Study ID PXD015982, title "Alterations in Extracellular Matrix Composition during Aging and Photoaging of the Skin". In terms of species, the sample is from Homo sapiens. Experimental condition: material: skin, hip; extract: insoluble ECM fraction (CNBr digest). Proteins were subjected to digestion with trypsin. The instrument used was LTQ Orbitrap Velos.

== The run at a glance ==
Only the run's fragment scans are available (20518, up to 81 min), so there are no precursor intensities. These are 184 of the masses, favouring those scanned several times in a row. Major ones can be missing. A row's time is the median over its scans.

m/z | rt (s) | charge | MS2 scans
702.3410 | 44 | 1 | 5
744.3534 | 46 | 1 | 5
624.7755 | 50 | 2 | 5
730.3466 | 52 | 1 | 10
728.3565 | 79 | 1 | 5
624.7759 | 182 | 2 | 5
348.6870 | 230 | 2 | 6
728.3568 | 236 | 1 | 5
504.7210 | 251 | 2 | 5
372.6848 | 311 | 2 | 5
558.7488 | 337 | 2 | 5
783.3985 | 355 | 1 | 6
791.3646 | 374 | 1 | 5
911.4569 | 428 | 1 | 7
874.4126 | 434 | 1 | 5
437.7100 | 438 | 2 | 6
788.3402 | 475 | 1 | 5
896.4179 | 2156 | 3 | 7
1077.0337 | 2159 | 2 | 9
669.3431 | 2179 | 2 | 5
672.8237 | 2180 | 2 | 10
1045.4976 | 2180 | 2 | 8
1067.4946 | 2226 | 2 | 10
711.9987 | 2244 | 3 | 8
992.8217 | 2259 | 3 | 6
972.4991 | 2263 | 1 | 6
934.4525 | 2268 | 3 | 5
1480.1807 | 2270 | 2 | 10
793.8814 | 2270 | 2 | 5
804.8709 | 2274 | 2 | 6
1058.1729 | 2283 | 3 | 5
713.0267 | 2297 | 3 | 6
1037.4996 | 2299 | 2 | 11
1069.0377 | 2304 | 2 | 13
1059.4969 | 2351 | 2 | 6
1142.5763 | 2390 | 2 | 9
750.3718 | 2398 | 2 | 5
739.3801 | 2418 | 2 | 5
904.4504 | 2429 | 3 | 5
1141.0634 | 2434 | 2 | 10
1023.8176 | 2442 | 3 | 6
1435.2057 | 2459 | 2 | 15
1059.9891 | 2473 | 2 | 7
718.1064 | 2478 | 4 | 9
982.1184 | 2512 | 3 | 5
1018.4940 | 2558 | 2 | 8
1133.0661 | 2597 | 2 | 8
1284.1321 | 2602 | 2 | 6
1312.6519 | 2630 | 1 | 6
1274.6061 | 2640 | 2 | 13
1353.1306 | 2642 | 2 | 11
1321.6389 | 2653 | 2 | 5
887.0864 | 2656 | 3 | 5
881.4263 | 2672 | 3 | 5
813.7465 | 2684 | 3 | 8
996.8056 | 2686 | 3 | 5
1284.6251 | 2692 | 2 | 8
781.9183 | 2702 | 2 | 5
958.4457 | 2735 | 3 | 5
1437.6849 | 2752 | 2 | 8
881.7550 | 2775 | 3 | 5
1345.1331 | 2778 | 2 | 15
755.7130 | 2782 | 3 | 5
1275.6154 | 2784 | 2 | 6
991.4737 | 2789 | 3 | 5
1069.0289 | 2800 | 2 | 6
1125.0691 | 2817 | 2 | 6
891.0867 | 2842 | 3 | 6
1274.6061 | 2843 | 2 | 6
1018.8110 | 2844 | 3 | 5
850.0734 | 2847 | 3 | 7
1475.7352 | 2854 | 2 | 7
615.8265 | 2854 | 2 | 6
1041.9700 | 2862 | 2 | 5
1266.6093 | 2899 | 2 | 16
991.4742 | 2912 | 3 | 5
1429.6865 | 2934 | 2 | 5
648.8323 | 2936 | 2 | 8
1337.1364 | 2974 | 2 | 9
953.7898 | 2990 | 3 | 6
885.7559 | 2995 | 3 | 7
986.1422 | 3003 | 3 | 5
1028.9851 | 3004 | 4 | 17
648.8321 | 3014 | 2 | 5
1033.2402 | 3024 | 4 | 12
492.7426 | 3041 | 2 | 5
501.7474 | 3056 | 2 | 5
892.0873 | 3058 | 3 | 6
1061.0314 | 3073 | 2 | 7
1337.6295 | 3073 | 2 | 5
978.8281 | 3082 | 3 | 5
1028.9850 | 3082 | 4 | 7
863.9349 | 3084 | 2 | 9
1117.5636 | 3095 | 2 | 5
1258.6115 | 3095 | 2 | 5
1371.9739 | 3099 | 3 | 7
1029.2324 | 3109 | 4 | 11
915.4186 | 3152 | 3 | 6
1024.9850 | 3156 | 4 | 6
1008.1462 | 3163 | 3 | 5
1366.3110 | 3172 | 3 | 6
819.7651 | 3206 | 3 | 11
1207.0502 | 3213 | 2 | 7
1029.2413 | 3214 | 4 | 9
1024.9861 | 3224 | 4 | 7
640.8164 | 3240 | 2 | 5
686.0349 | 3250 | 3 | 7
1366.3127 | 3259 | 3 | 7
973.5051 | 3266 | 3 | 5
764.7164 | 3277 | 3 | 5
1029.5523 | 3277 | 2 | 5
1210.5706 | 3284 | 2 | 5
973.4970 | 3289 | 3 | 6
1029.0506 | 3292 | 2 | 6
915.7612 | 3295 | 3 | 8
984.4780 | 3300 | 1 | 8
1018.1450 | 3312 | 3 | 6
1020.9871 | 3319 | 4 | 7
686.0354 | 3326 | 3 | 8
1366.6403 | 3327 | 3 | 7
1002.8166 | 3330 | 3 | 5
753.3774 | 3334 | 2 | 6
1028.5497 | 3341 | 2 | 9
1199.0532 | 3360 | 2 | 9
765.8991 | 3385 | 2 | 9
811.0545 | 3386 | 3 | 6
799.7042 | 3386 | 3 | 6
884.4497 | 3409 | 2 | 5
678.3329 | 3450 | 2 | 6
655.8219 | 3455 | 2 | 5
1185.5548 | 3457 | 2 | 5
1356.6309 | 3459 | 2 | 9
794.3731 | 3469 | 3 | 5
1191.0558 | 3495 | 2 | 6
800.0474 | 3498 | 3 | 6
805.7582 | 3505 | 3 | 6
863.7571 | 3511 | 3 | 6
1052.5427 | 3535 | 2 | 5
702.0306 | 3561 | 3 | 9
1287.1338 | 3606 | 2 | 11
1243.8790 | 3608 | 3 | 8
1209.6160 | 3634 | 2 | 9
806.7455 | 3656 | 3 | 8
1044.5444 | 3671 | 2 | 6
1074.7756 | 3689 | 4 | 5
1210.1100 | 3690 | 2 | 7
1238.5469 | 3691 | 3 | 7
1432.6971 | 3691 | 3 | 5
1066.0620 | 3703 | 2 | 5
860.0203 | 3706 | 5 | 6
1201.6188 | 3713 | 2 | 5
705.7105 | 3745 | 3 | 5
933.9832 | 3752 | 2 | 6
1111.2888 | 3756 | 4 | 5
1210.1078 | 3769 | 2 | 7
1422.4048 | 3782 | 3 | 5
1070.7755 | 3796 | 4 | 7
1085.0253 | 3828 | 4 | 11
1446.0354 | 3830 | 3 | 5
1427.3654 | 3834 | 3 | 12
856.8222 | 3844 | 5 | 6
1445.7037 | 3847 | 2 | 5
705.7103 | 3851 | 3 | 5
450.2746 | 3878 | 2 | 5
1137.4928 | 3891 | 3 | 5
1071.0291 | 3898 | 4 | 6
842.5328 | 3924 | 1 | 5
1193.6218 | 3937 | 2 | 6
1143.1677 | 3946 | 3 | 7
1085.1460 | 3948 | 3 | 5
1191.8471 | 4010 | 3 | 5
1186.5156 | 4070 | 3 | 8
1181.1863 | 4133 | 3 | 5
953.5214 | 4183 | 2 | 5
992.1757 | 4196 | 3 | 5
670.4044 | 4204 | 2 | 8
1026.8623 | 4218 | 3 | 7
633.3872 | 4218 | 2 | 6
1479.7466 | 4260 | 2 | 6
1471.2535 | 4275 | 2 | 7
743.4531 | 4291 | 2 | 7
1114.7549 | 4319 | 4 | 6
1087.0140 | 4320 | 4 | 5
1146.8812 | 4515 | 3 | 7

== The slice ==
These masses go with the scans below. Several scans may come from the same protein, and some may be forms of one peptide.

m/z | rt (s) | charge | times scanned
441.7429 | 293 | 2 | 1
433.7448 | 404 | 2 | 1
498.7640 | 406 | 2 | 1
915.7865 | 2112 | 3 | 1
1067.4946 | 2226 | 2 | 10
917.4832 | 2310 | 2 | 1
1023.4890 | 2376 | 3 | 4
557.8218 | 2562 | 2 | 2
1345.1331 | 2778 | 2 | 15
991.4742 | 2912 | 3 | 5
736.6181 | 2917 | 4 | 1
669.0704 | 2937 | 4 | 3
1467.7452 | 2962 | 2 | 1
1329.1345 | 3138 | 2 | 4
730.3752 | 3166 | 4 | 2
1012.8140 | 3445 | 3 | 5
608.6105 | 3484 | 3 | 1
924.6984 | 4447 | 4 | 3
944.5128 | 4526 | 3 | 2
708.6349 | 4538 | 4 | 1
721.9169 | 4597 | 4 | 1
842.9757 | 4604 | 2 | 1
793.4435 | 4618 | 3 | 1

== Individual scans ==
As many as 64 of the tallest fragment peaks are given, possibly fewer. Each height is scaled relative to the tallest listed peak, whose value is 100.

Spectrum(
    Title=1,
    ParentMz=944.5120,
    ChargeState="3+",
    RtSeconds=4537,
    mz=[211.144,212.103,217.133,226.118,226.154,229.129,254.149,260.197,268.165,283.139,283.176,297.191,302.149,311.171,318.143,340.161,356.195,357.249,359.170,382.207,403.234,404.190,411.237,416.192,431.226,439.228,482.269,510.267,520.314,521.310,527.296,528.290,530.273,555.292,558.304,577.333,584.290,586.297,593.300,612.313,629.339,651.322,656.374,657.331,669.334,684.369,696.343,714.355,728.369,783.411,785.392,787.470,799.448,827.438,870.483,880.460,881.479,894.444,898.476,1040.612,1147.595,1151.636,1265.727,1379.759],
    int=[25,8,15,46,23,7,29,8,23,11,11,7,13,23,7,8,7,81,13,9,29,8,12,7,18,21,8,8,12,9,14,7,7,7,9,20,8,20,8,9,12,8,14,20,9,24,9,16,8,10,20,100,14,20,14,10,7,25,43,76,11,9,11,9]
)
Annotated peaks:
y2 +IK: 260.197
y3 +P: 357.249
y4 +Y: 520.314
y5 +G: 577.333
y7 +PL: 787.470
y10 +PGV: 1040.612
y12 +PQ: 1265.727
y14 +GG: 1379.759
b3 +APG: 226.118
b5 +VG: 382.207
b6 +G: 439.228
b7 +A: 510.267
b8 +F: 657.331
b9 +A: 728.369
b10 +G: 785.392
b11 +I: 898.476
b14 +PGV: 1151.636
b11-H2O: 880.460
a6: 411.237
a7: 482.269
a8: 629.339
a11: 870.483
internal-IP: 211.144
internal-GGP: 212.103
internal-PGV: 254.149
internal-GIP: 268.165
internal-GPQ: 283.139
internal-GPF: 302.149
internal-PGVG: 311.171
internal-GYP: 318.143
internal-GGPQ: 340.161
internal-GPFG: 359.170
internal-PLGY: 431.226
internal-PGVPLG: 521.310
internal-PGVGPF: 555.292
Rank 1: APGVGGAFAGIPGVGPFGGPQPGVPLGYPIK [confident, 99%]
Protein: Elastin (ELN, P15502)

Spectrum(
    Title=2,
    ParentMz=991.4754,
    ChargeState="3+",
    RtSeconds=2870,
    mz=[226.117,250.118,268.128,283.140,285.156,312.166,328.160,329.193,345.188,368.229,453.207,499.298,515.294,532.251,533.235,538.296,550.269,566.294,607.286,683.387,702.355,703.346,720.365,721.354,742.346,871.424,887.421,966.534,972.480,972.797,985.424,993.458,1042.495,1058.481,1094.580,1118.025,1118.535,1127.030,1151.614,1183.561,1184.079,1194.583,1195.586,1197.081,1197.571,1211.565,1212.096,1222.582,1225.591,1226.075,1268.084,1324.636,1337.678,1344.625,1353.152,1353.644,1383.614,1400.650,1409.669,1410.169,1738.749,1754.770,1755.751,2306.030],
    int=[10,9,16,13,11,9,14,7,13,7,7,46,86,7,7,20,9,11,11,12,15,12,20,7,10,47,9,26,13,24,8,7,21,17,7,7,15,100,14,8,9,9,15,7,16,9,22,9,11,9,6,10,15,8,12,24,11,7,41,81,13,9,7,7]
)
Annotated peaks:
y3 +P(ox)GR: 345.188
y5 +GL: 515.294
y9: 871.424
y11 +GN: 1042.495
y15 2+: 742.346
y24 2+: 1127.030
y25 2+ +L: 1183.561
y26 2+ +G: 1212.096
y28 2+ +PQ: 1324.636
y29 2+ +G: 1353.152
y30 2+ +P(ox): 1409.669
b3 +GPP(ox): 268.128
b6 +GPQ: 550.269
b7 +G: 607.286
b8 +L: 720.365
y3-NH3: 328.160
y24-H2O 2+: 1118.025
y29-NH3 2+: 1344.625
y30-H2O 2+: 1400.650
b3-H2O: 250.118
b6-H2O: 532.251
b6-NH3: 533.235
b8-H2O: 702.355
b8-NH3: 703.346
internal-PQ: 226.117
internal-GPQ: 283.140
internal-P(ox)GPQG: 453.207
internal-P(ox)GPQGL: 566.294
y24-H2O 2+ isotope: 1118.535
y29 2+ isotope: 1353.644
y30 2+ isotope: 1410.169
Rank 1: GPP(ox)GPQGLP(ox)GLAGTAGEP(ox)GRDGNPGSDGLP(ox)GR [unlikely, 25%]; GPP(ox)GPQGLP(ox)GLAGTAGEP(ox)GRDGNP(ox)GSDGLPGR [unlikely, 10%]
Positional isomers that this scan does not fully resolve.
Protein: Collagen alpha-1(III) chain (COL3A1, P02461), if the peptide is right

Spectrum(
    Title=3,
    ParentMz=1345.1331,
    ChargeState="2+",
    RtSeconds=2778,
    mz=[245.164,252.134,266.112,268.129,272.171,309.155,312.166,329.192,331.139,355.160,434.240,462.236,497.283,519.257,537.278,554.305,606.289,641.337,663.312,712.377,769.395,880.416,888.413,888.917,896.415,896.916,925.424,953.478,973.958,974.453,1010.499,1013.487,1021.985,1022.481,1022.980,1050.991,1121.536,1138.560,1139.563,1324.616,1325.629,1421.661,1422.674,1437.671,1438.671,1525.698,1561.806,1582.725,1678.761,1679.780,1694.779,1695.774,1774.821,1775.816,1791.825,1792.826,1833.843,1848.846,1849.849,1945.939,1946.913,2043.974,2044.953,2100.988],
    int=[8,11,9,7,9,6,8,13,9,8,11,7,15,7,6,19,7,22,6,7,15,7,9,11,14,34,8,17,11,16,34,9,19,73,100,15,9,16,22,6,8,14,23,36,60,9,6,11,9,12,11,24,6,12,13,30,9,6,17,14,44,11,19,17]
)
Annotated peaks:
y2 +PR: 272.171
y3 +G: 329.192
y5 +PA: 497.283
y6 +G: 554.305
y7 +S: 641.337
y8 +A: 712.377
y9 +G: 769.395
y11 +PS: 953.478
y12 +G: 1010.499
y13 +Q: 1138.560
y15 +GE: 1324.616
y16 +P(ox): 1437.671
y19 +P(ox)GS: 1694.779
y20 +P: 1791.825
y20 2+: 896.415
y21 +G: 1848.846
y23 2+ +PP: 1021.985
b5: 462.236
b16: 1422.674
b18 +EQ: 1679.780
b20 +GP: 1833.843
y3-NH3: 312.166
y6-NH3: 537.278
y13-NH3: 1121.536
b4-H2O: 331.139
a5: 434.240
internal-GPP: 252.134
internal-GPP(ox): 268.129
internal-GPPG: 309.155
internal-PP(ox)GS: 355.160
internal-PPGPP(ox)G: 519.257
y13 isotope: 1139.563
y15 isotope: 1325.629
y16 isotope: 1438.671
Rank 1: GFSGLQGPPGPP(ox)GSP(ox)GEQGPSGASGPAGPR [likely, 70%]
Protein: Collagen alpha-1(I) chain (COL1A1, P02452), if the peptide is right

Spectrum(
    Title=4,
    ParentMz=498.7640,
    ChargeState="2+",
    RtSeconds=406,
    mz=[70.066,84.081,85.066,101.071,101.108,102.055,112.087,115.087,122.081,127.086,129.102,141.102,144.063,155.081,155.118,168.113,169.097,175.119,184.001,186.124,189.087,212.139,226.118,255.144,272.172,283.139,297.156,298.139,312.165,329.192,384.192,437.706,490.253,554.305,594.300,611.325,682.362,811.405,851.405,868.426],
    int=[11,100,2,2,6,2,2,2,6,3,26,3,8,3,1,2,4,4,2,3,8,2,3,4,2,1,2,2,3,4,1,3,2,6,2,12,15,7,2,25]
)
Annotated peaks:
y1 +R: 175.119
y2 +P: 272.172
y3 +G: 329.192
y5 +PQ: 554.305
y6 +G: 611.325
y7 +A: 682.362
y8 +E: 811.405
y9 +G: 868.426
b2 +KG: 186.124
y2-NH3: 255.144
y3-NH3: 312.165
y6-NH3: 594.300
y9-NH3: 851.405
b2-H2O: 168.113
b2-NH3: 169.097
b3-H2O: 297.156
b3-NH3: 298.139
a1: 101.108
p-NH3 2+: 490.253
internal-GP-CO: 127.086
internal-GP: 155.081
internal-PQ: 226.118
internal-GPQ: 283.139
Imm-P: 70.066
Imm-K-NH3: 84.081
Imm-Q: 101.071
Imm-E: 102.055
Imm-R-NH3: 112.087
Rank 1: KGEAGPQGPR [confident, 99%]
Protein: Collagen alpha-1(I) chain (COL1A1, P02452)

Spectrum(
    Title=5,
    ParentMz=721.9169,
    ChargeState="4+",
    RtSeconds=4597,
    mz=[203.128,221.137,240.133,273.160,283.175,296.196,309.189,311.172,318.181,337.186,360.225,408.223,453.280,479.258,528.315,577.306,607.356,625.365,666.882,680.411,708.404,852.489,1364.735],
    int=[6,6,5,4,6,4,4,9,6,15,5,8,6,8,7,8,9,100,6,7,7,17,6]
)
Annotated peaks:
y4: 360.225
y6 +PA: 528.315
y7 +P: 625.365
y10 +GGI: 852.489
y16 2+: 666.882
b3 +FGL: 318.181
internal-PAA: 240.133
internal-GVPG: 311.172
internal-PPAA: 337.186
internal-PPAAA: 408.223
internal-PPAAAA: 479.258
Rank 1: FGLVGAAGLGGLGVGGLGVPGVGGLGGIPPAAAAK [possible, 60%]
Protein: Elastin (ELN, P15502), if the peptide is right

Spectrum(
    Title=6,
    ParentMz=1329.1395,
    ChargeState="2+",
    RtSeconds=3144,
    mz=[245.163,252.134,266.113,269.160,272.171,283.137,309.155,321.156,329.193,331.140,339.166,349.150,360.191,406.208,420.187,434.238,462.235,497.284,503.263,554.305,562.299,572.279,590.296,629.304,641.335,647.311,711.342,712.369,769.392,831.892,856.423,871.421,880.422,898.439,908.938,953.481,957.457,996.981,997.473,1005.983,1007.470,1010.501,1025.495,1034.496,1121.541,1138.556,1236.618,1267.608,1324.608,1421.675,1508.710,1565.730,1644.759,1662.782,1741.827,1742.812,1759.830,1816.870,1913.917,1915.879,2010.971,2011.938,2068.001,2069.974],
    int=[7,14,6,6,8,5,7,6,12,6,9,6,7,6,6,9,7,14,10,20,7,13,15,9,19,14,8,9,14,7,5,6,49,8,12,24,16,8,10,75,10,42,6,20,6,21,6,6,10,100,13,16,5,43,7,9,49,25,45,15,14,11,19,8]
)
Annotated peaks:
y2 +PR: 272.171
y3 +G: 329.193
y5 +PA: 497.284
y6 +G: 554.305
y7 +S: 641.335
y8 +A: 712.369
y9 +G: 769.392
y10 +S: 856.423
y11 +P: 953.481
y12 +G: 1010.501
y13 +Q: 1138.556
y14 +E: 1267.608
y15 +G: 1324.608
y16 +P: 1421.675
y16 2+: 711.342
y17 +S: 1508.710
y18 +G: 1565.730
y19 +P: 1662.782
y19 2+: 831.892
y20 +P: 1759.830
y20 2+: 880.422
y21 +G: 1816.870
y21 2+: 908.938
y22 +P: 1913.917
y22 2+: 957.457
y23 +P: 2010.971
y23 2+: 1005.983
y24 +G: 2068.001
y24 2+: 1034.496
b4: 349.150
b5 +L: 462.235
b6 +Q: 590.296
b7 +G: 647.311
b10 +PPG: 898.439
b14: 1236.618
y13-NH3: 1121.541
y19-H2O: 1644.759
y20-H2O: 1741.827
y20-NH3: 1742.812
y20-H2O 2+: 871.421
y23-H2O 2+: 996.981
y23-NH3 2+: 997.473
y24-H2O 2+: 1025.495
b4-H2O: 331.140
b6-H2O: 572.279
b7-H2O: 629.304
a4: 321.156
a5: 434.238
a6: 562.299
internal-GPP: 252.134
internal-GPPG: 309.155
internal-PPGS: 339.166
internal-PGPPG: 406.208
internal-PPGPPG: 503.263
Rank 1: GFSGLQGPPGPPGSPGEQGPSGASGPAGPR [confident, 99%]
Protein: Collagen alpha-1(I) chain (COL1A1, P02452)

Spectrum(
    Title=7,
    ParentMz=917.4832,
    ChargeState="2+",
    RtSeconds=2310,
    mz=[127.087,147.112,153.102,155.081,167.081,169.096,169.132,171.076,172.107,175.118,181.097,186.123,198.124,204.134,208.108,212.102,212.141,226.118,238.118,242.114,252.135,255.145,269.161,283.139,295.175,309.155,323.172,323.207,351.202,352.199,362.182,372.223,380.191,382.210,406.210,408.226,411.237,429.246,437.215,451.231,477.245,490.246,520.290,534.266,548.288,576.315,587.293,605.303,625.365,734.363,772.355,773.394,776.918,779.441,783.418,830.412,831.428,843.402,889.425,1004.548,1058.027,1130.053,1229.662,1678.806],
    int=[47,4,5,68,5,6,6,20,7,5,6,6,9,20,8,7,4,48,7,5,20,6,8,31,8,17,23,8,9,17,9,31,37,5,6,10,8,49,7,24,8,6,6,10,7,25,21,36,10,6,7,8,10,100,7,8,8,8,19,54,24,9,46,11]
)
Annotated peaks:
y1 +K: 147.112
y2 +G: 204.134
y4 +PA: 372.223
y5 +G: 429.246
y7 +PV: 625.365
y9 +PG: 779.441
y12 +PGA: 1004.548
y15 +PGA: 1229.662
b2 +GP: 155.081
b3 +A: 226.118
b4 +G: 283.139
b5 +P: 380.191
b6 +P: 477.245
b7 +G: 534.266
b8 +A: 605.303
b11 +PGA: 830.412
y2-H2O: 186.123
b3-H2O: 208.108
b5-H2O: 362.182
b8-H2O: 587.293
a2: 127.087
a3: 198.124
a4: 255.145
a5: 352.199
internal-PA: 169.096
internal-GPP: 252.135
internal-GPPG: 309.155
internal-PAGP: 323.172
internal-PGPV: 351.202
internal-PGPVG: 408.226
internal-PGAPGA: 451.231
Rank 1: GPAGPPGAPGAPGAPGPVGPAGK [confident, 99%]
Protein: Collagen alpha-1(I) chain (COL1A1, P02452)

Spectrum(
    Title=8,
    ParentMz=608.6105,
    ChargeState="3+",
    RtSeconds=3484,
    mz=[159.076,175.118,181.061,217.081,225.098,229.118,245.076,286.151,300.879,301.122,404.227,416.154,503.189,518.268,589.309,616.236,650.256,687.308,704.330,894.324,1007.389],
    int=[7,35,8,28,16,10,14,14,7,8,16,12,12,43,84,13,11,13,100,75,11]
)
Annotated peaks:
y1 +R: 175.118
y3 +TQ: 404.227
y4 +N: 518.268
y5 +A: 589.309
y6 +D: 704.330
b2 +DE: 245.076
b5 +FSH: 616.236
b7 +YD: 894.324
y2-NH3: 286.151
y6-NH3: 687.308
a2: 217.081
internal-SH: 225.098
internal-DL: 229.118
internal-HYD: 416.154
internal-SHYD: 503.189
Rank 1: DEFSHYDLLDANTQR [confident, 99%]
Protein: Protein-lysine 6-oxidase (LOX, P28300)

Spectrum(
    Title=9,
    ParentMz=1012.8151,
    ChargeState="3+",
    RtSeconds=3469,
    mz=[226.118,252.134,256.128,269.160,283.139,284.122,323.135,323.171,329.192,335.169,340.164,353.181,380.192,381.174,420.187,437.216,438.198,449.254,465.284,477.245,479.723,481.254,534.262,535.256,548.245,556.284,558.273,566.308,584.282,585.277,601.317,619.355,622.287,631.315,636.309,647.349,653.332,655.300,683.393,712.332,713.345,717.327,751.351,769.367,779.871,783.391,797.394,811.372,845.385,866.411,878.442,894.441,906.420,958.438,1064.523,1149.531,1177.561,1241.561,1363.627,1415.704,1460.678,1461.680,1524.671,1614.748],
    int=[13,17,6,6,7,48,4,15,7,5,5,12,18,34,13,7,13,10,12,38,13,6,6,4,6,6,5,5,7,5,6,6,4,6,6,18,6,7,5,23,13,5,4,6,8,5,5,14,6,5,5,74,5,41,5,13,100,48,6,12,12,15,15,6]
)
Annotated peaks:
y3 +GPR: 329.192
y7: 717.327
y9 +GA: 845.385
y10 +P(ox): 958.438
y10 2+: 479.723
y13 +PGE: 1241.561
y16 +PGE: 1524.671
y17 2+ +P: 811.372
b8: 647.349
b16: 1415.704
y7-CH4SO: 653.332
y10-CH4SO: 894.441
y13-CH4SO: 1177.561
y15-CH4SO: 1363.627
y16-CH4SO: 1460.678
y18-CH4SO: 1614.748
a8: 619.355
internal-PGA: 226.118
internal-PGP: 252.134
internal-GPQ: 283.139
internal-PGE: 284.122
internal-PPGA: 323.171
internal-PGPQ: 380.192
internal-PPGE: 381.174
internal-PGPQG: 437.216
internal-PGEPG: 438.198
internal-PGPPGA: 477.245
internal-PGPQGF: 584.282
y16-CH4SO isotope: 1461.680
Rank 1: GLPGPPGAPGPQGFQGPPGEPGEP(ox)GASGPM(ox)GPR [unlikely, 30%]; GLPGPPGAPGPQGFQGPPGEPGEP(ox)GASGP(ox)MGPR [unlikely, 10%]
Positional isomers that this scan does not fully resolve.
Protein: Collagen alpha-1(I) chain (COL1A1, P02452), if the peptide is right

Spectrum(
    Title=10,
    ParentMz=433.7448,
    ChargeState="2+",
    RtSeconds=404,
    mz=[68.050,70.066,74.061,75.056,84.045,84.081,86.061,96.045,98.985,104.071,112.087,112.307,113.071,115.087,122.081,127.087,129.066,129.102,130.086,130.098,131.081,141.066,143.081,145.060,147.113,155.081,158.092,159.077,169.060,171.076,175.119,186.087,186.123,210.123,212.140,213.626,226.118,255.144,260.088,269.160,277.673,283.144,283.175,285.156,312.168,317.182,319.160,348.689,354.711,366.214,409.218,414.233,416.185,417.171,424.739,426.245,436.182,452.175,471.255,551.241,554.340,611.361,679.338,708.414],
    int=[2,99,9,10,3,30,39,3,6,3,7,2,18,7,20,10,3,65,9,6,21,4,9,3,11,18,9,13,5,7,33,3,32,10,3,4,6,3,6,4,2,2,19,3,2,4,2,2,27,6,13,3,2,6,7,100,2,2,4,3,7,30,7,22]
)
Annotated peaks:
y1 +R: 175.119
y4 +PGP: 426.245
y4 2+: 213.626
y5 +K: 554.340
y5 2+: 277.673
y6 +G: 611.361
y7 +P: 708.414
y7 2+: 354.711
b2 +GT: 159.077
y1-NH3: 158.092
y2-NH3: 255.144
y3-NH3: 312.168
y4-NH3: 409.218
y5-NH3 2+: 269.160
b2-H2O: 141.066
a2: 131.081
p-H2O 2+: 424.739
internal-PG-CO: 127.087
internal-PG: 155.081
internal-GK: 186.123
internal-PGK: 283.175
Imm-P: 70.066
Imm-T: 74.061
Imm-K-NH3: 84.081
Imm-R-NH3: 112.087
Rank 1: GTPGKPGPR [probable, 95%]
Protein: Collagen alpha-1(V) chain (COL5A1, P20908)

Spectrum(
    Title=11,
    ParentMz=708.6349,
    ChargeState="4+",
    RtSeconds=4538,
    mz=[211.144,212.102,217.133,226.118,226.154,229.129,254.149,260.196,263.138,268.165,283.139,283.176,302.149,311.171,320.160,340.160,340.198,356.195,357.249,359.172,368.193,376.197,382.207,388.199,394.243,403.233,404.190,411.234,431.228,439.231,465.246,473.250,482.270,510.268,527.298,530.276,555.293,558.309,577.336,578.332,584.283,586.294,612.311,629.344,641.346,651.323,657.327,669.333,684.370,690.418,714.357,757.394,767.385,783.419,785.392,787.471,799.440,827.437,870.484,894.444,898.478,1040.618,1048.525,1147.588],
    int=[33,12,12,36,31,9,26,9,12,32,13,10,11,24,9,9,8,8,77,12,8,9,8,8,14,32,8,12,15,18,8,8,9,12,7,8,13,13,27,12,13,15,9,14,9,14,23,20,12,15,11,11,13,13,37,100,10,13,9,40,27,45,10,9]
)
The same neutral mass as scan 1, at another charge and at about the same time. Recurring here: that scan's b8, b10, b11, y2, y3, y5, y7 and y10.
Annotated peaks:
y2 +IK: 260.196
y3 +P: 357.249
y5 +GY: 577.336
y6 +L: 690.418
y7 +P: 787.471
y7 2+: 394.243
y10 +PGV: 1040.618
b3 +APG: 226.118
b5 +VG: 382.207
b6 +G: 439.231
b7 +A: 510.268
b8 +F: 657.327
b10 +AG: 785.392
b11 +I: 898.478
b10-H2O: 767.385
a6: 411.234
a7: 482.270
a8: 629.344
a10: 757.394
a11: 870.484
internal-IP: 211.144
internal-GGP: 212.102
internal-PGV: 254.149
internal-GIP: 268.165
internal-GPQ: 283.139
internal-GPF: 302.149
internal-PGVG: 311.171
internal-GGPQ: 340.160
internal-GPFG: 359.172
internal-PGVGG: 368.193
internal-PLGY: 431.228
internal-PGVGPF: 555.293
internal-PFGGPQ: 584.283
Rank 1: APGVGGAFAGIPGVGPFGGPQPGVPLGYPIK [probable, 90%]
Protein: Elastin (ELN, P15502)

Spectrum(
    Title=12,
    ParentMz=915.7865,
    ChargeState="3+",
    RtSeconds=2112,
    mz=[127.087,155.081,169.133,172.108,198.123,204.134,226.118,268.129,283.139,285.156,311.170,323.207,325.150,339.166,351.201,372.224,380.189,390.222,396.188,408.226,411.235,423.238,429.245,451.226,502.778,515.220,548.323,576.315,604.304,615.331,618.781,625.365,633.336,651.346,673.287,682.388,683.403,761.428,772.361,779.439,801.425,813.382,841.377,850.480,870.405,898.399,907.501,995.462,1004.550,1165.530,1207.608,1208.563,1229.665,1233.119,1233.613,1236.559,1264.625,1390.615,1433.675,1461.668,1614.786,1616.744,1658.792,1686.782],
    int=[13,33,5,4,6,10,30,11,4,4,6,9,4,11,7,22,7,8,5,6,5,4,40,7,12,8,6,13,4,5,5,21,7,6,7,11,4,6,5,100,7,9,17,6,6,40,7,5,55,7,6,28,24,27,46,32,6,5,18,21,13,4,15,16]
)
Annotated peaks: none
Rank 1: no confident match

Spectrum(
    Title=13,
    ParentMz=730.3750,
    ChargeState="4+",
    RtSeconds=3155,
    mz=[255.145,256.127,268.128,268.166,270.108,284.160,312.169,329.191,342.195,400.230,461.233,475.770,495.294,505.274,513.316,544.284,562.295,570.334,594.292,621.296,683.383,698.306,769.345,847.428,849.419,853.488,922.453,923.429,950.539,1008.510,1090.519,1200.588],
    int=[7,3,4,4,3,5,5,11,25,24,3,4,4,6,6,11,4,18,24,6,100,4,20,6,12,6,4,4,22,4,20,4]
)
Annotated peaks:
y3 +GPR: 329.191
y4 +A: 400.230
y5 +I: 513.316
y6 +G: 570.334
y7 +P(ox): 683.383
y7 2+: 342.195
y9 +GL: 853.488
y10 +P: 950.539
y10 2+: 475.770
b3 +GPT: 256.127
b10: 847.428
b14: 1200.588
y2-NH3: 255.145
y3-NH3: 312.169
b6-H2O: 505.274
b7-H2O: 562.295
internal-GPP(ox): 268.128
internal-GPI: 268.166
internal-PGD: 270.108
internal-GLP(ox): 284.160
Rank 1: GPTGPIGPP(ox)GPAGQPGDKGEGGAPGLP(ox)GIAGPR [unlikely, 35%]
Protein: Collagen alpha-1(III) chain (COL3A1, P02461), if the peptide is right

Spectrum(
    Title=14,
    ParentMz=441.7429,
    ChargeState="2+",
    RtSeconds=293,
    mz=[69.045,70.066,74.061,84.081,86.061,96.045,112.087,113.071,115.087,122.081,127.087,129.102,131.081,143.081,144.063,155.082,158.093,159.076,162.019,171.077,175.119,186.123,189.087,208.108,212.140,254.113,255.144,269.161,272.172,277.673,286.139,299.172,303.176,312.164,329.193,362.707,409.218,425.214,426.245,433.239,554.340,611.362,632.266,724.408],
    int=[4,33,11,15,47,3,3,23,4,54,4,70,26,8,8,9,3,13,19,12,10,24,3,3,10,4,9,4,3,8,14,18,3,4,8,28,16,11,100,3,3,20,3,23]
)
Against scan 10, the neutral mass is about 16.00 Da heavier. The peaks in common include that scan's b2, y1, y4, y5, y5 2+ and y6. Moved by the same mass, divided by the ion's charge: scan 10's y7 to 724.408, y7 2+ to 362.707.
Annotated peaks:
y1 +R: 175.119
y2 +P: 272.172
y3 +G: 329.193
y4 +P: 426.245
y5 +K: 554.340
y5 2+: 277.673
y6 +G: 611.362
y7 +P(ox): 724.408
y7 2+: 362.707
b2 +GT: 159.076
y1-NH3: 158.093
y2-NH3: 255.144
y3-NH3: 312.164
y4-NH3: 409.218
y5-NH3 2+: 269.161
b3-H2O: 254.113
a2: 131.081
internal-PG-CO: 127.087
internal-P(ox)G-CO: 143.081
internal-PG: 155.082
internal-P(ox)G: 171.077
internal-GK: 186.123
internal-P(ox)GK: 299.172
Imm-P: 70.066
Imm-T: 74.061
Imm-K-NH3: 84.081
Imm-R-NH3: 112.087
Rank 1: GTP(ox)GKPGPR [probable, 90%]
Protein: Collagen alpha-1(V) chain (COL5A1, P20908)

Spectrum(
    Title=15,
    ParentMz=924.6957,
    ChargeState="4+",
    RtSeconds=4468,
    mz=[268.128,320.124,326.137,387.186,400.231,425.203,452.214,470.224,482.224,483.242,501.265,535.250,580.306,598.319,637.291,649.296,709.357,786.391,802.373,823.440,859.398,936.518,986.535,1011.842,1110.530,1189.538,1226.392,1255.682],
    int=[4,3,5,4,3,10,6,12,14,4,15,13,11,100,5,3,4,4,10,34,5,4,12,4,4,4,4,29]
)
Annotated peaks:
y4: 501.265
y5 +P: 598.319
y7 +PQ: 823.440
y8 +L: 936.518
b14: 1189.538
y3-NH3: 387.186
y5-H2O: 580.306
y6-NH3: 709.357
b8-H2O: 637.291
internal-PGP(ox): 268.128
internal-GFD: 320.124
internal-PPQE: 452.214
internal-PPGP(ox)P(ox)G: 535.250
Rank 1: TGDAGPVGPPGP(ox)P(ox)GPP(ox)GPPGPPSAGFDFSFLPQPPQEK [unlikely, 10%]; TGDAGPVGPPGP(ox)P(ox)GPPGPP(ox)GPPSAGFDFSFLPQPPQEK [unlikely, 10%]; TGDAGPVGPP(ox)GPP(ox)GP(ox)PGPPGPPSAGFDFSFLPQPPQEK [unlikely, 5%]
Positional isomers that this scan does not fully resolve.
Protein: Collagen alpha-1(I) chain (COL1A1, P02452), if the peptide is right

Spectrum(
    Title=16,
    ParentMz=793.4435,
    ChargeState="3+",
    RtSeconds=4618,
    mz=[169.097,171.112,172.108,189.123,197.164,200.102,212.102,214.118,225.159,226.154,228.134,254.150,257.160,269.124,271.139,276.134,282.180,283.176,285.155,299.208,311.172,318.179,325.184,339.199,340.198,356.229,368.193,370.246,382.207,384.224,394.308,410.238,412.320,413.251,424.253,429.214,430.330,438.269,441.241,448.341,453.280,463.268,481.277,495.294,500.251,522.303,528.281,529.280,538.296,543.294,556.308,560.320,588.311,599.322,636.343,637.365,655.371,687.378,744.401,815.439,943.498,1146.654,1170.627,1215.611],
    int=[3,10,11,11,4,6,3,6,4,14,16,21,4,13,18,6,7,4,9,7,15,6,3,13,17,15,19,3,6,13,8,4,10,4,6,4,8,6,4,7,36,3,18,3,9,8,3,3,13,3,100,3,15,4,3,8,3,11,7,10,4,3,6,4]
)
Annotated peaks:
y2 +LG: 189.123
y7: 556.308
y8 +V: 655.371
b3 +AAQ: 271.139
b6 +FGL: 588.311
b7 +V: 687.378
b8 +G: 744.401
b9 +A: 815.439
b11 +AG: 943.498
b14 +LGG: 1170.627
y2-H2O: 171.112
y3-H2O: 228.134
y4-H2O: 285.155
a6: 560.320
internal-GAA: 200.102
internal-GVG: 214.118
internal-GVP: 254.150
internal-GVPG: 311.172
internal-FGL: 318.179
internal-PGVGG: 368.193
internal-PGVGGL: 481.277
Rank 1: AAQFGLVGAAGLGGLGVGGLGVPGVGGLG [probable, 90%]
Protein: Elastin (ELN, P15502)

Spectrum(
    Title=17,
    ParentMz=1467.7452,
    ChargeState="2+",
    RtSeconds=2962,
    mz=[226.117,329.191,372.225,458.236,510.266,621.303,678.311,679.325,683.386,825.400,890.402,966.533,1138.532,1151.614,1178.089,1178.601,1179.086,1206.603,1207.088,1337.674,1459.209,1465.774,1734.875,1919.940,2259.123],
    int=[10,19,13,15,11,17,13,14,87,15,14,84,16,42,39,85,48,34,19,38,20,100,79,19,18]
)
Annotated peaks:
y3 +GPR: 329.191
y7: 683.386
y10 +P(ox)GL: 966.533
y13 +GGA: 1151.614
y15 +GE: 1337.674
y16 +K: 1465.774
y19 +PGD: 1734.875
y21 +GQ: 1919.940
y26 2+: 1178.089
y27 2+ +G: 1206.603
p-NH3 2+: 1459.209
internal-QP: 226.117
y26 2+ isotope: 1178.601
Rank 1: GPTGPIGPP(ox)GPAGQPGDKGEGGAP(ox)GLP(ox)GIAGPR [unlikely, 35%]
Protein: Collagen alpha-1(III) chain (COL3A1, P02461), if the peptide is right

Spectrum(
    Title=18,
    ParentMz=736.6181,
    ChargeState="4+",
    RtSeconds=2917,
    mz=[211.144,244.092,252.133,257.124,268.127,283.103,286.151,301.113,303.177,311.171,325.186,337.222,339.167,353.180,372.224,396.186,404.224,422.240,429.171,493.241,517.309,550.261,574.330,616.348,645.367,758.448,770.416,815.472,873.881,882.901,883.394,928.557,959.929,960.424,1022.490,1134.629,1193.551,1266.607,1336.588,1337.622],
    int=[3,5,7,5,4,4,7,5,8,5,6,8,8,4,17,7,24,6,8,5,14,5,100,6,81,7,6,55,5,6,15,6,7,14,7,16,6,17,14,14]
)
Annotated peaks:
y3 +GAR: 303.177
y4 +T: 404.224
y5 +I: 517.309
y6 +G: 574.330
y7 +A: 645.367
y8 +I: 758.448
y9 +G: 815.472
y10 +L: 928.557
b3 +GDA: 244.092
b4 +G: 301.113
b5 +Q: 429.171
b22 2+: 959.929
y3-NH3: 286.151
b4-H2O: 283.103
b20-H2O 2+: 873.881
internal-PL: 211.144
internal-PGP: 252.133
internal-AGQ: 257.124
internal-GPP(ox): 268.127
internal-GPLG: 325.186
internal-PP(ox)GA: 339.167
internal-QGPP(ox): 396.186
internal-PGPLG: 422.240
internal-PP(ox)GAPG: 493.241
b22 2+ isotope: 960.424
Rank 1: GDAGQP(ox)GEKGSP(ox)GAQGPP(ox)GAPGPLGIAGITGAR [unlikely, 15%]; GDAGQP(ox)GEKGSPGAQGPP(ox)GAP(ox)GPLGIAGITGAR [unlikely, 5%]; GDAGQPGEKGSP(ox)GAQGPP(ox)GAP(ox)GPLGIAGITGAR [unlikely, 5%]; GDAGQP(ox)GEKGSP(ox)GAQGPPGAP(ox)GPLGIAGITGAR [unlikely, 5%]
Positional isomers that this scan does not fully resolve.
Protein: Collagen alpha-1(III) chain (COL3A1, P02461), if the peptide is right

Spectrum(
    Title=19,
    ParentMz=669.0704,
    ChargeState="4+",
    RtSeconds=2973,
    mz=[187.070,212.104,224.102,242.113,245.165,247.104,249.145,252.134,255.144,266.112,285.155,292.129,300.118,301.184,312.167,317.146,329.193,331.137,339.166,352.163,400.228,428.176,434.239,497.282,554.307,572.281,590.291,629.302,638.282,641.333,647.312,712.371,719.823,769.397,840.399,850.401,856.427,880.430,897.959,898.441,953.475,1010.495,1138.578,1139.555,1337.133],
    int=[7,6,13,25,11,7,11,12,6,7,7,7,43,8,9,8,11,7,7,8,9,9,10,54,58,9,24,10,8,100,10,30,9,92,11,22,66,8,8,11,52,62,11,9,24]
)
Annotated peaks:
y3 +GPR: 329.193
y4 +A: 400.228
y5 +P: 497.282
y5 2+: 249.145
y6 +G: 554.307
y7 +S: 641.333
y8 +A: 712.371
y9 +G: 769.397
y10 +S: 856.427
y11 +P: 953.475
y12 +G: 1010.495
y13 +Q: 1138.578
b3 +GFS: 292.129
b6 +GLQ: 590.291
b7 +G: 647.312
b10 +PPG: 898.441
y2-NH3: 255.144
y3-NH3: 312.167
b4-H2O: 331.137
b6-H2O: 572.281
b7-H2O: 629.302
b10-H2O: 880.430
p 2+: 1337.133
internal-GE: 187.070
internal-PGS-H2O: 224.102
internal-PGS: 242.113
internal-GPP: 252.134
internal-P(ox)GE: 300.118
internal-PPGS: 339.166
internal-P(ox)GEQ: 428.176
Rank 1: GFSGLQGPPGPPGSP(ox)GEQGPSGASGPAGPR [unlikely, 35%]; GFSGLQGPPGPP(ox)GSPGEQGPSGASGPAGPR [unlikely, 35%]
Positional isomers that this scan does not fully resolve.
Protein: Collagen alpha-1(I) chain (COL1A1, P02452), if the peptide is right

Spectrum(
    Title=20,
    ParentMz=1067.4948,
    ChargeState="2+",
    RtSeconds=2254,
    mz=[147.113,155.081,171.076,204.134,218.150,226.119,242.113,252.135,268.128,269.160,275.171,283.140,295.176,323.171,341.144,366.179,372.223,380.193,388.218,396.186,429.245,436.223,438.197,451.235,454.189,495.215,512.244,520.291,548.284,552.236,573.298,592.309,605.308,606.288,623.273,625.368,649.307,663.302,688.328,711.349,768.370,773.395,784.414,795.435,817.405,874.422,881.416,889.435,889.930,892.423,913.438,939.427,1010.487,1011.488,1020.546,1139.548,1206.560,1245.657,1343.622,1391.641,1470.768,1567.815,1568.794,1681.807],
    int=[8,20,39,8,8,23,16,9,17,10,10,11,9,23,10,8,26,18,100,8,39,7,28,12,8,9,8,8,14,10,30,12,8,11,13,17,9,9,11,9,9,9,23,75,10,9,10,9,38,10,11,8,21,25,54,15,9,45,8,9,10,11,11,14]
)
Annotated peaks:
y1 +K: 147.113
y2 +A: 218.150
y3 +G: 275.171
y4 +P(ox): 388.218
y6 +GQ: 573.298
y7 +D: 688.328
y10 +PGA: 913.438
y11 +P: 1010.487
y20 2+: 889.435
b5: 454.189
y15-NH3 2+: 663.302
internal-GPA: 226.119
internal-P(ox)GA: 242.113
internal-GPP: 252.135
internal-P(ox)GP: 268.128
internal-GPAG: 283.140
internal-AGPP: 323.171
internal-PGAD: 341.144
internal-P(ox)GPAG: 396.186
internal-P(ox)GPP(ox)G: 438.197
internal-PPGADG: 495.215
y11 isotope: 1011.488
Rank 1: GEP(ox)GPP(ox)GPAGFAGPPGADGQP(ox)GAK [unlikely, 15%]; GEPGPP(ox)GP(ox)AGFAGPPGADGQP(ox)GAK [unlikely, 15%]
Positional isomers that this scan does not fully resolve.
Protein: Collagen alpha-1(I) chain (COL1A1, P02452), if the peptide is right

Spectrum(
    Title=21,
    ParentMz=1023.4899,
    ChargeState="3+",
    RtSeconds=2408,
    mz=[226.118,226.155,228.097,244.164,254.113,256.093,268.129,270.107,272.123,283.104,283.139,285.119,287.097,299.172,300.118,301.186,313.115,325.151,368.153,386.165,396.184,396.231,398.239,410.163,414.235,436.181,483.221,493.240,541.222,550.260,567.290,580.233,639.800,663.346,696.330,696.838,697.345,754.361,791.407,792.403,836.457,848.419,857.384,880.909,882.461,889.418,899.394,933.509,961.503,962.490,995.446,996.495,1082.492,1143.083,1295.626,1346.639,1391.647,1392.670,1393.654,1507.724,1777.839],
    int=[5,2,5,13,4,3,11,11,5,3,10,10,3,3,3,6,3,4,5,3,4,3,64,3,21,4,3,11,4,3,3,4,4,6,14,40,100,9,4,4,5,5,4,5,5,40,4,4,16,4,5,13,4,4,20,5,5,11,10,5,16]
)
Annotated peaks:
y2 +PK: 244.164
y3 +G: 301.186
y4 +P: 398.239
y7 +P(ox)GE: 697.345
y9 +GK: 882.461
y10 +N: 996.495
y13 +P(ox)GE: 1295.626
y14 +P: 1392.670
y14 2+: 696.838
y19: 1777.839
y19 2+: 889.418
b6: 541.222
y2-H2O: 226.155
y13-NH3 2+: 639.800
y19-NH3 2+: 880.909
b3-H2O: 256.093
b4-H2O: 313.115
b5-H2O: 410.163
b7-H2O: 580.233
internal-PQ: 226.118
internal-P(ox)GT-H2O: 254.113
internal-GPP(ox): 268.129
internal-P(ox)GT: 272.123
internal-GPQ: 283.139
internal-QGL: 299.172
internal-P(ox)GE: 300.118
internal-GPP(ox)G: 325.151
internal-P(ox)GTGG: 386.165
internal-P(ox)GPQ: 396.184
internal-P(ox)GTGGP: 483.221
internal-PP(ox)GPQ: 493.240
internal-PP(ox)GPQG: 550.260
Rank 1: GDTGPP(ox)GPQGLQGLP(ox)GTGGPP(ox)GENGKP(ox)GEPGPK [unlikely, 25%]; GDTGPP(ox)GPQGLQGLP(ox)GTGGPP(ox)GENGKPGEP(ox)GPK [unlikely, 15%]
Positional isomers that this scan does not fully resolve.
Protein: Collagen alpha-1(III) chain (COL3A1, P02461), if the peptide is right

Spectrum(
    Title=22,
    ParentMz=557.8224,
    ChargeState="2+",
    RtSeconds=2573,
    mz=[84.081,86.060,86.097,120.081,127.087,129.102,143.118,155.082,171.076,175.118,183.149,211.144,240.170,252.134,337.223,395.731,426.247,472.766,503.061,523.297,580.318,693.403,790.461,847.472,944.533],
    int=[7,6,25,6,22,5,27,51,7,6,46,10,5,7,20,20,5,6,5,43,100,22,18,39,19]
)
Annotated peaks:
y1 +R: 175.118
y4 +PGP: 426.247
y5 +P: 523.297
y6 +G: 580.318
y7 +I: 693.403
y8 +P: 790.461
y8 2+: 395.731
y9 +G: 847.472
y10 +P: 944.533
y10 2+: 472.766
a2: 143.118
a3: 240.170
internal-PG-CO: 127.087
internal-PG: 155.082
internal-IP-CO: 183.149
internal-IP: 211.144
internal-PGP: 252.134
Imm-L/I: 86.097
Rank 1: GIPGPIGPPGPR [possible, 50%]; GLPGPIGPPGPR [possible, 50%]
Mass alone cannot separate the I and L versions.
Protein: Collagen alpha-1(I) chain (COL1A1, P02452) (or a close relative)

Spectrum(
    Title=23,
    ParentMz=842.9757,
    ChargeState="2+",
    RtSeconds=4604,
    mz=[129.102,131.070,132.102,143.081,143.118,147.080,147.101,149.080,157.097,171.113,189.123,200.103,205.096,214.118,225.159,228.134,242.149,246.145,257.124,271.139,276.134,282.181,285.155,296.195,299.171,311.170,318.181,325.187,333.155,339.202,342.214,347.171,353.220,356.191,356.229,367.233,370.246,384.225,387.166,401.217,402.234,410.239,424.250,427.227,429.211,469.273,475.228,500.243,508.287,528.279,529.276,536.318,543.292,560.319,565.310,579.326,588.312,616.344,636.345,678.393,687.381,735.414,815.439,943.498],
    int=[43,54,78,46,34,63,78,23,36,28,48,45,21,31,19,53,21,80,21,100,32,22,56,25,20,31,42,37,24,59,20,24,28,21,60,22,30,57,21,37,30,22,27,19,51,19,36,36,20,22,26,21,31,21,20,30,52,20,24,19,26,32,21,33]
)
Relative to scan 16, this peptide measures about 693.37 Da lighter. The peaks in common include scan 16's b3, b6, b7, b9 and b11.
Annotated peaks:
y1 +L: 132.102
y2 +G: 189.123
y3 +G: 246.145
y5 +GV: 402.234
b2 +AA: 143.081
b3 +Q: 271.139
b5 +FG: 475.228
b6 +L: 588.312
b7 +V: 687.381
b9 +GA: 815.439
b11 +AG: 943.498
y2-H2O: 171.113
y3-H2O: 228.134
a6: 560.319
internal-GAA: 200.103
internal-GVG: 214.118
internal-AGL: 242.149
internal-GAAG: 257.124
internal-GLGG: 285.155
internal-VGAA: 299.171
internal-FGL: 318.181
internal-QFG: 333.155
internal-AQF: 347.171
Rank 1: AAQFGLVGAAGLGGLGVGGL [confident, 99%]
Protein: Elastin (ELN, P15502)

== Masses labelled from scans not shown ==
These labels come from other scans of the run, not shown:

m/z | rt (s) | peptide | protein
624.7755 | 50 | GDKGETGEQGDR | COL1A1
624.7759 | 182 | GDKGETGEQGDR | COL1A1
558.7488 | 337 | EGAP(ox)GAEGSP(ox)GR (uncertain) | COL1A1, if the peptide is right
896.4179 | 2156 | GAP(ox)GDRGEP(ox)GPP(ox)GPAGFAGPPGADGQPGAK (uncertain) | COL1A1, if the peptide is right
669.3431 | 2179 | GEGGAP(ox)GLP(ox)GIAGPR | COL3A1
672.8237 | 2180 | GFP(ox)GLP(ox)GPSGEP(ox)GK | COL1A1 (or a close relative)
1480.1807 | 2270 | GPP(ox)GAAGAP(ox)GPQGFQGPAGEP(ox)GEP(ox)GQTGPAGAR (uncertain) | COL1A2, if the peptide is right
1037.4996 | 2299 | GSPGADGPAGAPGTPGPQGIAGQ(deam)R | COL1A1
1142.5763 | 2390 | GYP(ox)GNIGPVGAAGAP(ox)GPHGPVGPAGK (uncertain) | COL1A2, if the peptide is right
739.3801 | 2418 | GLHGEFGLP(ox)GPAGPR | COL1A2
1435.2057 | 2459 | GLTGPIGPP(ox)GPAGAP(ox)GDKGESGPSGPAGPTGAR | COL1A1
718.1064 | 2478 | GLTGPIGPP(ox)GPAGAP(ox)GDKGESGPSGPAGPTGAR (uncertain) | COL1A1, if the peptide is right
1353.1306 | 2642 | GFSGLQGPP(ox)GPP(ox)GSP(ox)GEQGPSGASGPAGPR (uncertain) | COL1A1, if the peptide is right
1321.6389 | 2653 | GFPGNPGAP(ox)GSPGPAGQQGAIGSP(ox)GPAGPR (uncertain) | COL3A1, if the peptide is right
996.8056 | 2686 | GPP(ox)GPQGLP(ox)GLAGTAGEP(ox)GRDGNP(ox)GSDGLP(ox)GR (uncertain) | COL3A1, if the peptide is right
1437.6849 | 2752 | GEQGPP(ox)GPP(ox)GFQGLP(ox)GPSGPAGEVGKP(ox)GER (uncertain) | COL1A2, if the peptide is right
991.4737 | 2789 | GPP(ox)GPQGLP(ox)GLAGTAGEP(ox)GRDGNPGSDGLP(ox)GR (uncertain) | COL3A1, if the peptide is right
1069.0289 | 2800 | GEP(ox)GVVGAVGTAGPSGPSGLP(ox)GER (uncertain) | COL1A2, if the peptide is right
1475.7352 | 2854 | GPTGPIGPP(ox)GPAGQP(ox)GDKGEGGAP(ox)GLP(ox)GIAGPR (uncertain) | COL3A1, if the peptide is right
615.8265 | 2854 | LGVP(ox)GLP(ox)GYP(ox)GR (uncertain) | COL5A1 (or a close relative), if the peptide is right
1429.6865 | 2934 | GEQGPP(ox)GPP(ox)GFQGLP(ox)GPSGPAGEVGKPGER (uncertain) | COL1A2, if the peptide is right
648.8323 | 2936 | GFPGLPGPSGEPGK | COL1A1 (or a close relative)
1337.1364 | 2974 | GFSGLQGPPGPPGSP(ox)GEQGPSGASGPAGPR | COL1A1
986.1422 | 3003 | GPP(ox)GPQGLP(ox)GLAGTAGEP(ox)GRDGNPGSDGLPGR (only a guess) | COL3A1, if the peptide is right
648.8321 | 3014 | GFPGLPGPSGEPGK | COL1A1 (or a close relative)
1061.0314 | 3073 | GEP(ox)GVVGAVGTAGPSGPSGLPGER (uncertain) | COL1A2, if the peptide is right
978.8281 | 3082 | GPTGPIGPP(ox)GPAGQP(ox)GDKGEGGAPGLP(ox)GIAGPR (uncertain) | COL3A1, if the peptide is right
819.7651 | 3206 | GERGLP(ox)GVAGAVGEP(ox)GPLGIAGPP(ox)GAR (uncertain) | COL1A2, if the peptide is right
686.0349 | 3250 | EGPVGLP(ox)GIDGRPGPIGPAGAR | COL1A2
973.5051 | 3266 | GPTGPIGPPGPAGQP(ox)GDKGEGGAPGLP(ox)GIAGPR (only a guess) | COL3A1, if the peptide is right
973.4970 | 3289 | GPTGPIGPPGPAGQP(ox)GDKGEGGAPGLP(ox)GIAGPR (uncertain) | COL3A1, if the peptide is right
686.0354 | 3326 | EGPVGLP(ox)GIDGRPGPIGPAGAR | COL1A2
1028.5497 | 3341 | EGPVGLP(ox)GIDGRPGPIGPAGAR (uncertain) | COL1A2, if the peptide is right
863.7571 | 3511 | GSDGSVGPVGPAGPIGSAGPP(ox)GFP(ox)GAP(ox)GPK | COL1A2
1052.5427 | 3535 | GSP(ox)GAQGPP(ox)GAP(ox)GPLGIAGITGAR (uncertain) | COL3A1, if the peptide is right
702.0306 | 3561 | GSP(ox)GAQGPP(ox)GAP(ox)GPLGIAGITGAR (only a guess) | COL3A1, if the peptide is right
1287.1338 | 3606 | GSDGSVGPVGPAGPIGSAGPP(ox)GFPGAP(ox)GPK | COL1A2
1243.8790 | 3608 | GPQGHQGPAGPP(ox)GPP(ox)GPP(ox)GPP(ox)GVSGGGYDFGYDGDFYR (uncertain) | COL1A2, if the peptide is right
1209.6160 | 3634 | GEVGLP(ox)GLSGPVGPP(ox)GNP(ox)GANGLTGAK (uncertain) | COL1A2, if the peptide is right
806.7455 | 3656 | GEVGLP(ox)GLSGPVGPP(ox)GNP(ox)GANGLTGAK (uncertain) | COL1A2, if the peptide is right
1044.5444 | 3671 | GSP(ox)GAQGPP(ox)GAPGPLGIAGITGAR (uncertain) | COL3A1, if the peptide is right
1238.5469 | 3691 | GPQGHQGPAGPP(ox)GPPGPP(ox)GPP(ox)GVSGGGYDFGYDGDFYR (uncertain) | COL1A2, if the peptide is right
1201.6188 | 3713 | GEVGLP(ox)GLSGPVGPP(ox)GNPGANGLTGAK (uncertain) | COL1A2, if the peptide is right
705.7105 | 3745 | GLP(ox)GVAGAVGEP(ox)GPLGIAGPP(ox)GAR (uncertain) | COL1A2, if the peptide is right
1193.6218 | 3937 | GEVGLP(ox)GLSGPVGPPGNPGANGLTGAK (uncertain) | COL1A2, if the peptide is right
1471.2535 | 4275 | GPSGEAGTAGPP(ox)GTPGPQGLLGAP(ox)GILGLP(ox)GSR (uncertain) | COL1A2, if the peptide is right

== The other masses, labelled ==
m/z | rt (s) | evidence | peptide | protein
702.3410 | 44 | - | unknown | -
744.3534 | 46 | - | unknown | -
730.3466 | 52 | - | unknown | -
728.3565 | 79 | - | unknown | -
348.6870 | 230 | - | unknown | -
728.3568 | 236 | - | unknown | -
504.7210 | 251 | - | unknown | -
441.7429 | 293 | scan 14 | GTP(ox)GKPGPR | COL5A1
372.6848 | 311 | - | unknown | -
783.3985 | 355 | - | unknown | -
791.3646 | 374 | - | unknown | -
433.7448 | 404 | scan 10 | GTPGKPGPR | COL5A1
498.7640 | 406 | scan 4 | KGEAGPQGPR | COL1A1
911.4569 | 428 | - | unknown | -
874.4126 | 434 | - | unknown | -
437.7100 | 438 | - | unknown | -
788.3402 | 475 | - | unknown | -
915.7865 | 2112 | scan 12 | unknown | -
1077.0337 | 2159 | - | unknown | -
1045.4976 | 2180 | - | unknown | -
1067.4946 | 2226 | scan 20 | GEP(ox)GPP(ox)GPAGFAGPPGADGQP(ox)GAK (only a guess) | COL1A1, if the peptide is right
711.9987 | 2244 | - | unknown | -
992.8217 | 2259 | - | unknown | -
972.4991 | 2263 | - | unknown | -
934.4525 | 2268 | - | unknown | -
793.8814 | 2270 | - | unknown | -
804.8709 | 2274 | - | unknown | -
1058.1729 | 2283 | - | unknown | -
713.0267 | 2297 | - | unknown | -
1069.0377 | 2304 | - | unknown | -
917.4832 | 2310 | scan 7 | GPAGPPGAPGAPGAPGPVGPAGK | COL1A1
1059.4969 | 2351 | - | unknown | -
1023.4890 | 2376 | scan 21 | GDTGPP(ox)GPQGLQGLP(ox)GTGGPP(ox)GENGKP(ox)GEPGPK (only a guess) | COL3A1, if the peptide is right
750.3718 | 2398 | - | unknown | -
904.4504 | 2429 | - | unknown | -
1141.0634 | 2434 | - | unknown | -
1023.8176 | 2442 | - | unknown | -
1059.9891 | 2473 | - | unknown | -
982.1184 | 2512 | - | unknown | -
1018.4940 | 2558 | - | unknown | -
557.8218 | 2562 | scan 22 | GIPGPIGPPGPR (I or L uncertain) | COL1A1 (or a close relative)
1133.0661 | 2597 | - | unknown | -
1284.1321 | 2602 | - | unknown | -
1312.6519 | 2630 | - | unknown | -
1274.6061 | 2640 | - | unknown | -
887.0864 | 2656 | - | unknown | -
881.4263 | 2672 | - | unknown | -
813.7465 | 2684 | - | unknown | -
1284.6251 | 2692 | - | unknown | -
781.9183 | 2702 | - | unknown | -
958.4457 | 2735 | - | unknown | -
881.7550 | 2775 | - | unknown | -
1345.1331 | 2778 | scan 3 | GFSGLQGPPGPP(ox)GSP(ox)GEQGPSGASGPAGPR (uncertain) | COL1A1, if the peptide is right
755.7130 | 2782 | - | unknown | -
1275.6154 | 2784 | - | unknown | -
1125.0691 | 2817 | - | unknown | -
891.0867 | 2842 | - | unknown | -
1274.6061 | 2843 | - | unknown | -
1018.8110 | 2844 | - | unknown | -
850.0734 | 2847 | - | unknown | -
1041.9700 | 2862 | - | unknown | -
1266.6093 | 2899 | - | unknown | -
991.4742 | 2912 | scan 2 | GPP(ox)GPQGLP(ox)GLAGTAGEP(ox)GRDGNPGSDGLP(ox)GR (only a guess) | COL3A1, if the peptide is right
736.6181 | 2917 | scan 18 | GDAGQP(ox)GEKGSP(ox)GAQGPP(ox)GAPGPLGIAGITGAR (only a guess) | COL3A1, if the peptide is right
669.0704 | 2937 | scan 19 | GFSGLQGPPGPPGSP(ox)GEQGPSGASGPAGPR (only a guess) | COL1A1, if the peptide is right
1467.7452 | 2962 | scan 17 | GPTGPIGPP(ox)GPAGQPGDKGEGGAP(ox)GLP(ox)GIAGPR (only a guess) | COL3A1, if the peptide is right
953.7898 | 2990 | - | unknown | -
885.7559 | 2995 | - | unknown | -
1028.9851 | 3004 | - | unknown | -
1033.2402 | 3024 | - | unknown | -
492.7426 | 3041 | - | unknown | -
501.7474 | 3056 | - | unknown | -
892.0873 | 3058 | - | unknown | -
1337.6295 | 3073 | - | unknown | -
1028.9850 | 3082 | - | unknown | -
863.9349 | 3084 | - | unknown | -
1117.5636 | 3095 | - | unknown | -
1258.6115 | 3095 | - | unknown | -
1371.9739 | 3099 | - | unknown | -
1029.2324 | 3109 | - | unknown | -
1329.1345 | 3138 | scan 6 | GFSGLQGPPGPPGSPGEQGPSGASGPAGPR | COL1A1
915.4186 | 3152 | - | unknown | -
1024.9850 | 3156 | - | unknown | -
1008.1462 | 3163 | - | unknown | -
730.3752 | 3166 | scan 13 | GPTGPIGPP(ox)GPAGQPGDKGEGGAPGLP(ox)GIAGPR (only a guess) | COL3A1, if the peptide is right
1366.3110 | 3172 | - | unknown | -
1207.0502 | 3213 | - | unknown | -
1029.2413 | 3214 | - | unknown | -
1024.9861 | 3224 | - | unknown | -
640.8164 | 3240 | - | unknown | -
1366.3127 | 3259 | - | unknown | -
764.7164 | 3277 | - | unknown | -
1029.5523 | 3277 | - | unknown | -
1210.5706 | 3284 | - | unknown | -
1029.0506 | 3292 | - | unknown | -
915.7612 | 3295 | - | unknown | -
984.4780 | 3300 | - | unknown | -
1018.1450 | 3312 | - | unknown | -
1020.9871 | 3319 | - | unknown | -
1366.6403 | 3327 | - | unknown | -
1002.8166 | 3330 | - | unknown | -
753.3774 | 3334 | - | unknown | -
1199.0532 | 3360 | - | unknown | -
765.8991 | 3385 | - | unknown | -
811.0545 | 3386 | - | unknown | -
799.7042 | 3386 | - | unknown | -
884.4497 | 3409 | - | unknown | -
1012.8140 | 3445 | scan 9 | GLPGPPGAPGPQGFQGPPGEPGEP(ox)GASGPM(ox)GPR (only a guess) | COL1A1, if the peptide is right
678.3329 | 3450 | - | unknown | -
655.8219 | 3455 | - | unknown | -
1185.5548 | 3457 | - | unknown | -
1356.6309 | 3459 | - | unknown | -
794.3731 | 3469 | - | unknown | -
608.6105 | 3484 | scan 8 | DEFSHYDLLDANTQR | LOX
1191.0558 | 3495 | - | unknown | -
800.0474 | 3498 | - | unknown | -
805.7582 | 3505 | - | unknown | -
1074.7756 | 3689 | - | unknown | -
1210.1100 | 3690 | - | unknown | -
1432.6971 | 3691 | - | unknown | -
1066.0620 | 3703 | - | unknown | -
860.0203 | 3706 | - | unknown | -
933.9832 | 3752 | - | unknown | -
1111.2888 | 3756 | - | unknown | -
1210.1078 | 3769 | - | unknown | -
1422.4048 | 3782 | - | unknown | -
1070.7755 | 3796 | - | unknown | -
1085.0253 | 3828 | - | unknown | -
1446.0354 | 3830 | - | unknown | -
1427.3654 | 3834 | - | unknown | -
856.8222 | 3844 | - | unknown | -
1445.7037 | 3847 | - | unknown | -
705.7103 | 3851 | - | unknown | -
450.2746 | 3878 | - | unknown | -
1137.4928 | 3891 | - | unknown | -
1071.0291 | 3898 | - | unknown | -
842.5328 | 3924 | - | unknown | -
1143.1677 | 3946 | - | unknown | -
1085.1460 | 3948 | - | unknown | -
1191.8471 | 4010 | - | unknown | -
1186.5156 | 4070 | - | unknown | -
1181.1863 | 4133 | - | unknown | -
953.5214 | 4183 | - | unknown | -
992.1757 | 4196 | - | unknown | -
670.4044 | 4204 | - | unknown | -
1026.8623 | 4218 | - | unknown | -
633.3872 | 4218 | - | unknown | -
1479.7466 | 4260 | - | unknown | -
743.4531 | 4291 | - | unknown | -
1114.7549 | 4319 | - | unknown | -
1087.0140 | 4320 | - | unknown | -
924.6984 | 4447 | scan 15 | TGDAGPVGPPGP(ox)P(ox)GPP(ox)GPPGPPSAGFDFSFLPQPPQEK (only a guess) | COL1A1, if the peptide is right
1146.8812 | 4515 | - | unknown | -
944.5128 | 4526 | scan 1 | APGVGGAFAGIPGVGPFGGPQPGVPLGYPIK | ELN
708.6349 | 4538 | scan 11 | APGVGGAFAGIPGVGPFGGPQPGVPLGYPIK | ELN
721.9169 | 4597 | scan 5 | FGLVGAAGLGGLGVGGLGVPGVGGLGGIPPAAAAK (uncertain) | ELN, if the peptide is right
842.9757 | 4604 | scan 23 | AAQFGLVGAAGLGGLGVGGL | ELN
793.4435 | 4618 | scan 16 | AAQFGLVGAAGLGGLGVGGLGVPGVGGLG | ELN

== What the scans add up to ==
- Scans 1, 11, 16 and 23: 3 peptides of Elastin (ELN, P15502). These scans cover residues 179-209 and 698-726 of its 786 residues. Scan 5 may belong here too.
- Scans 4, 6, 7 and 22: 4 peptides of Collagen alpha-1(I) chain (COL1A1, P02452). These scans cover residues 352-361, 1040-1062, 1112-1141 and 1157-1168 of its 1464 residues. 1 of the peptides could also come from a close relative. Scans 3, 9, 15, 19 and 20 may belong here too.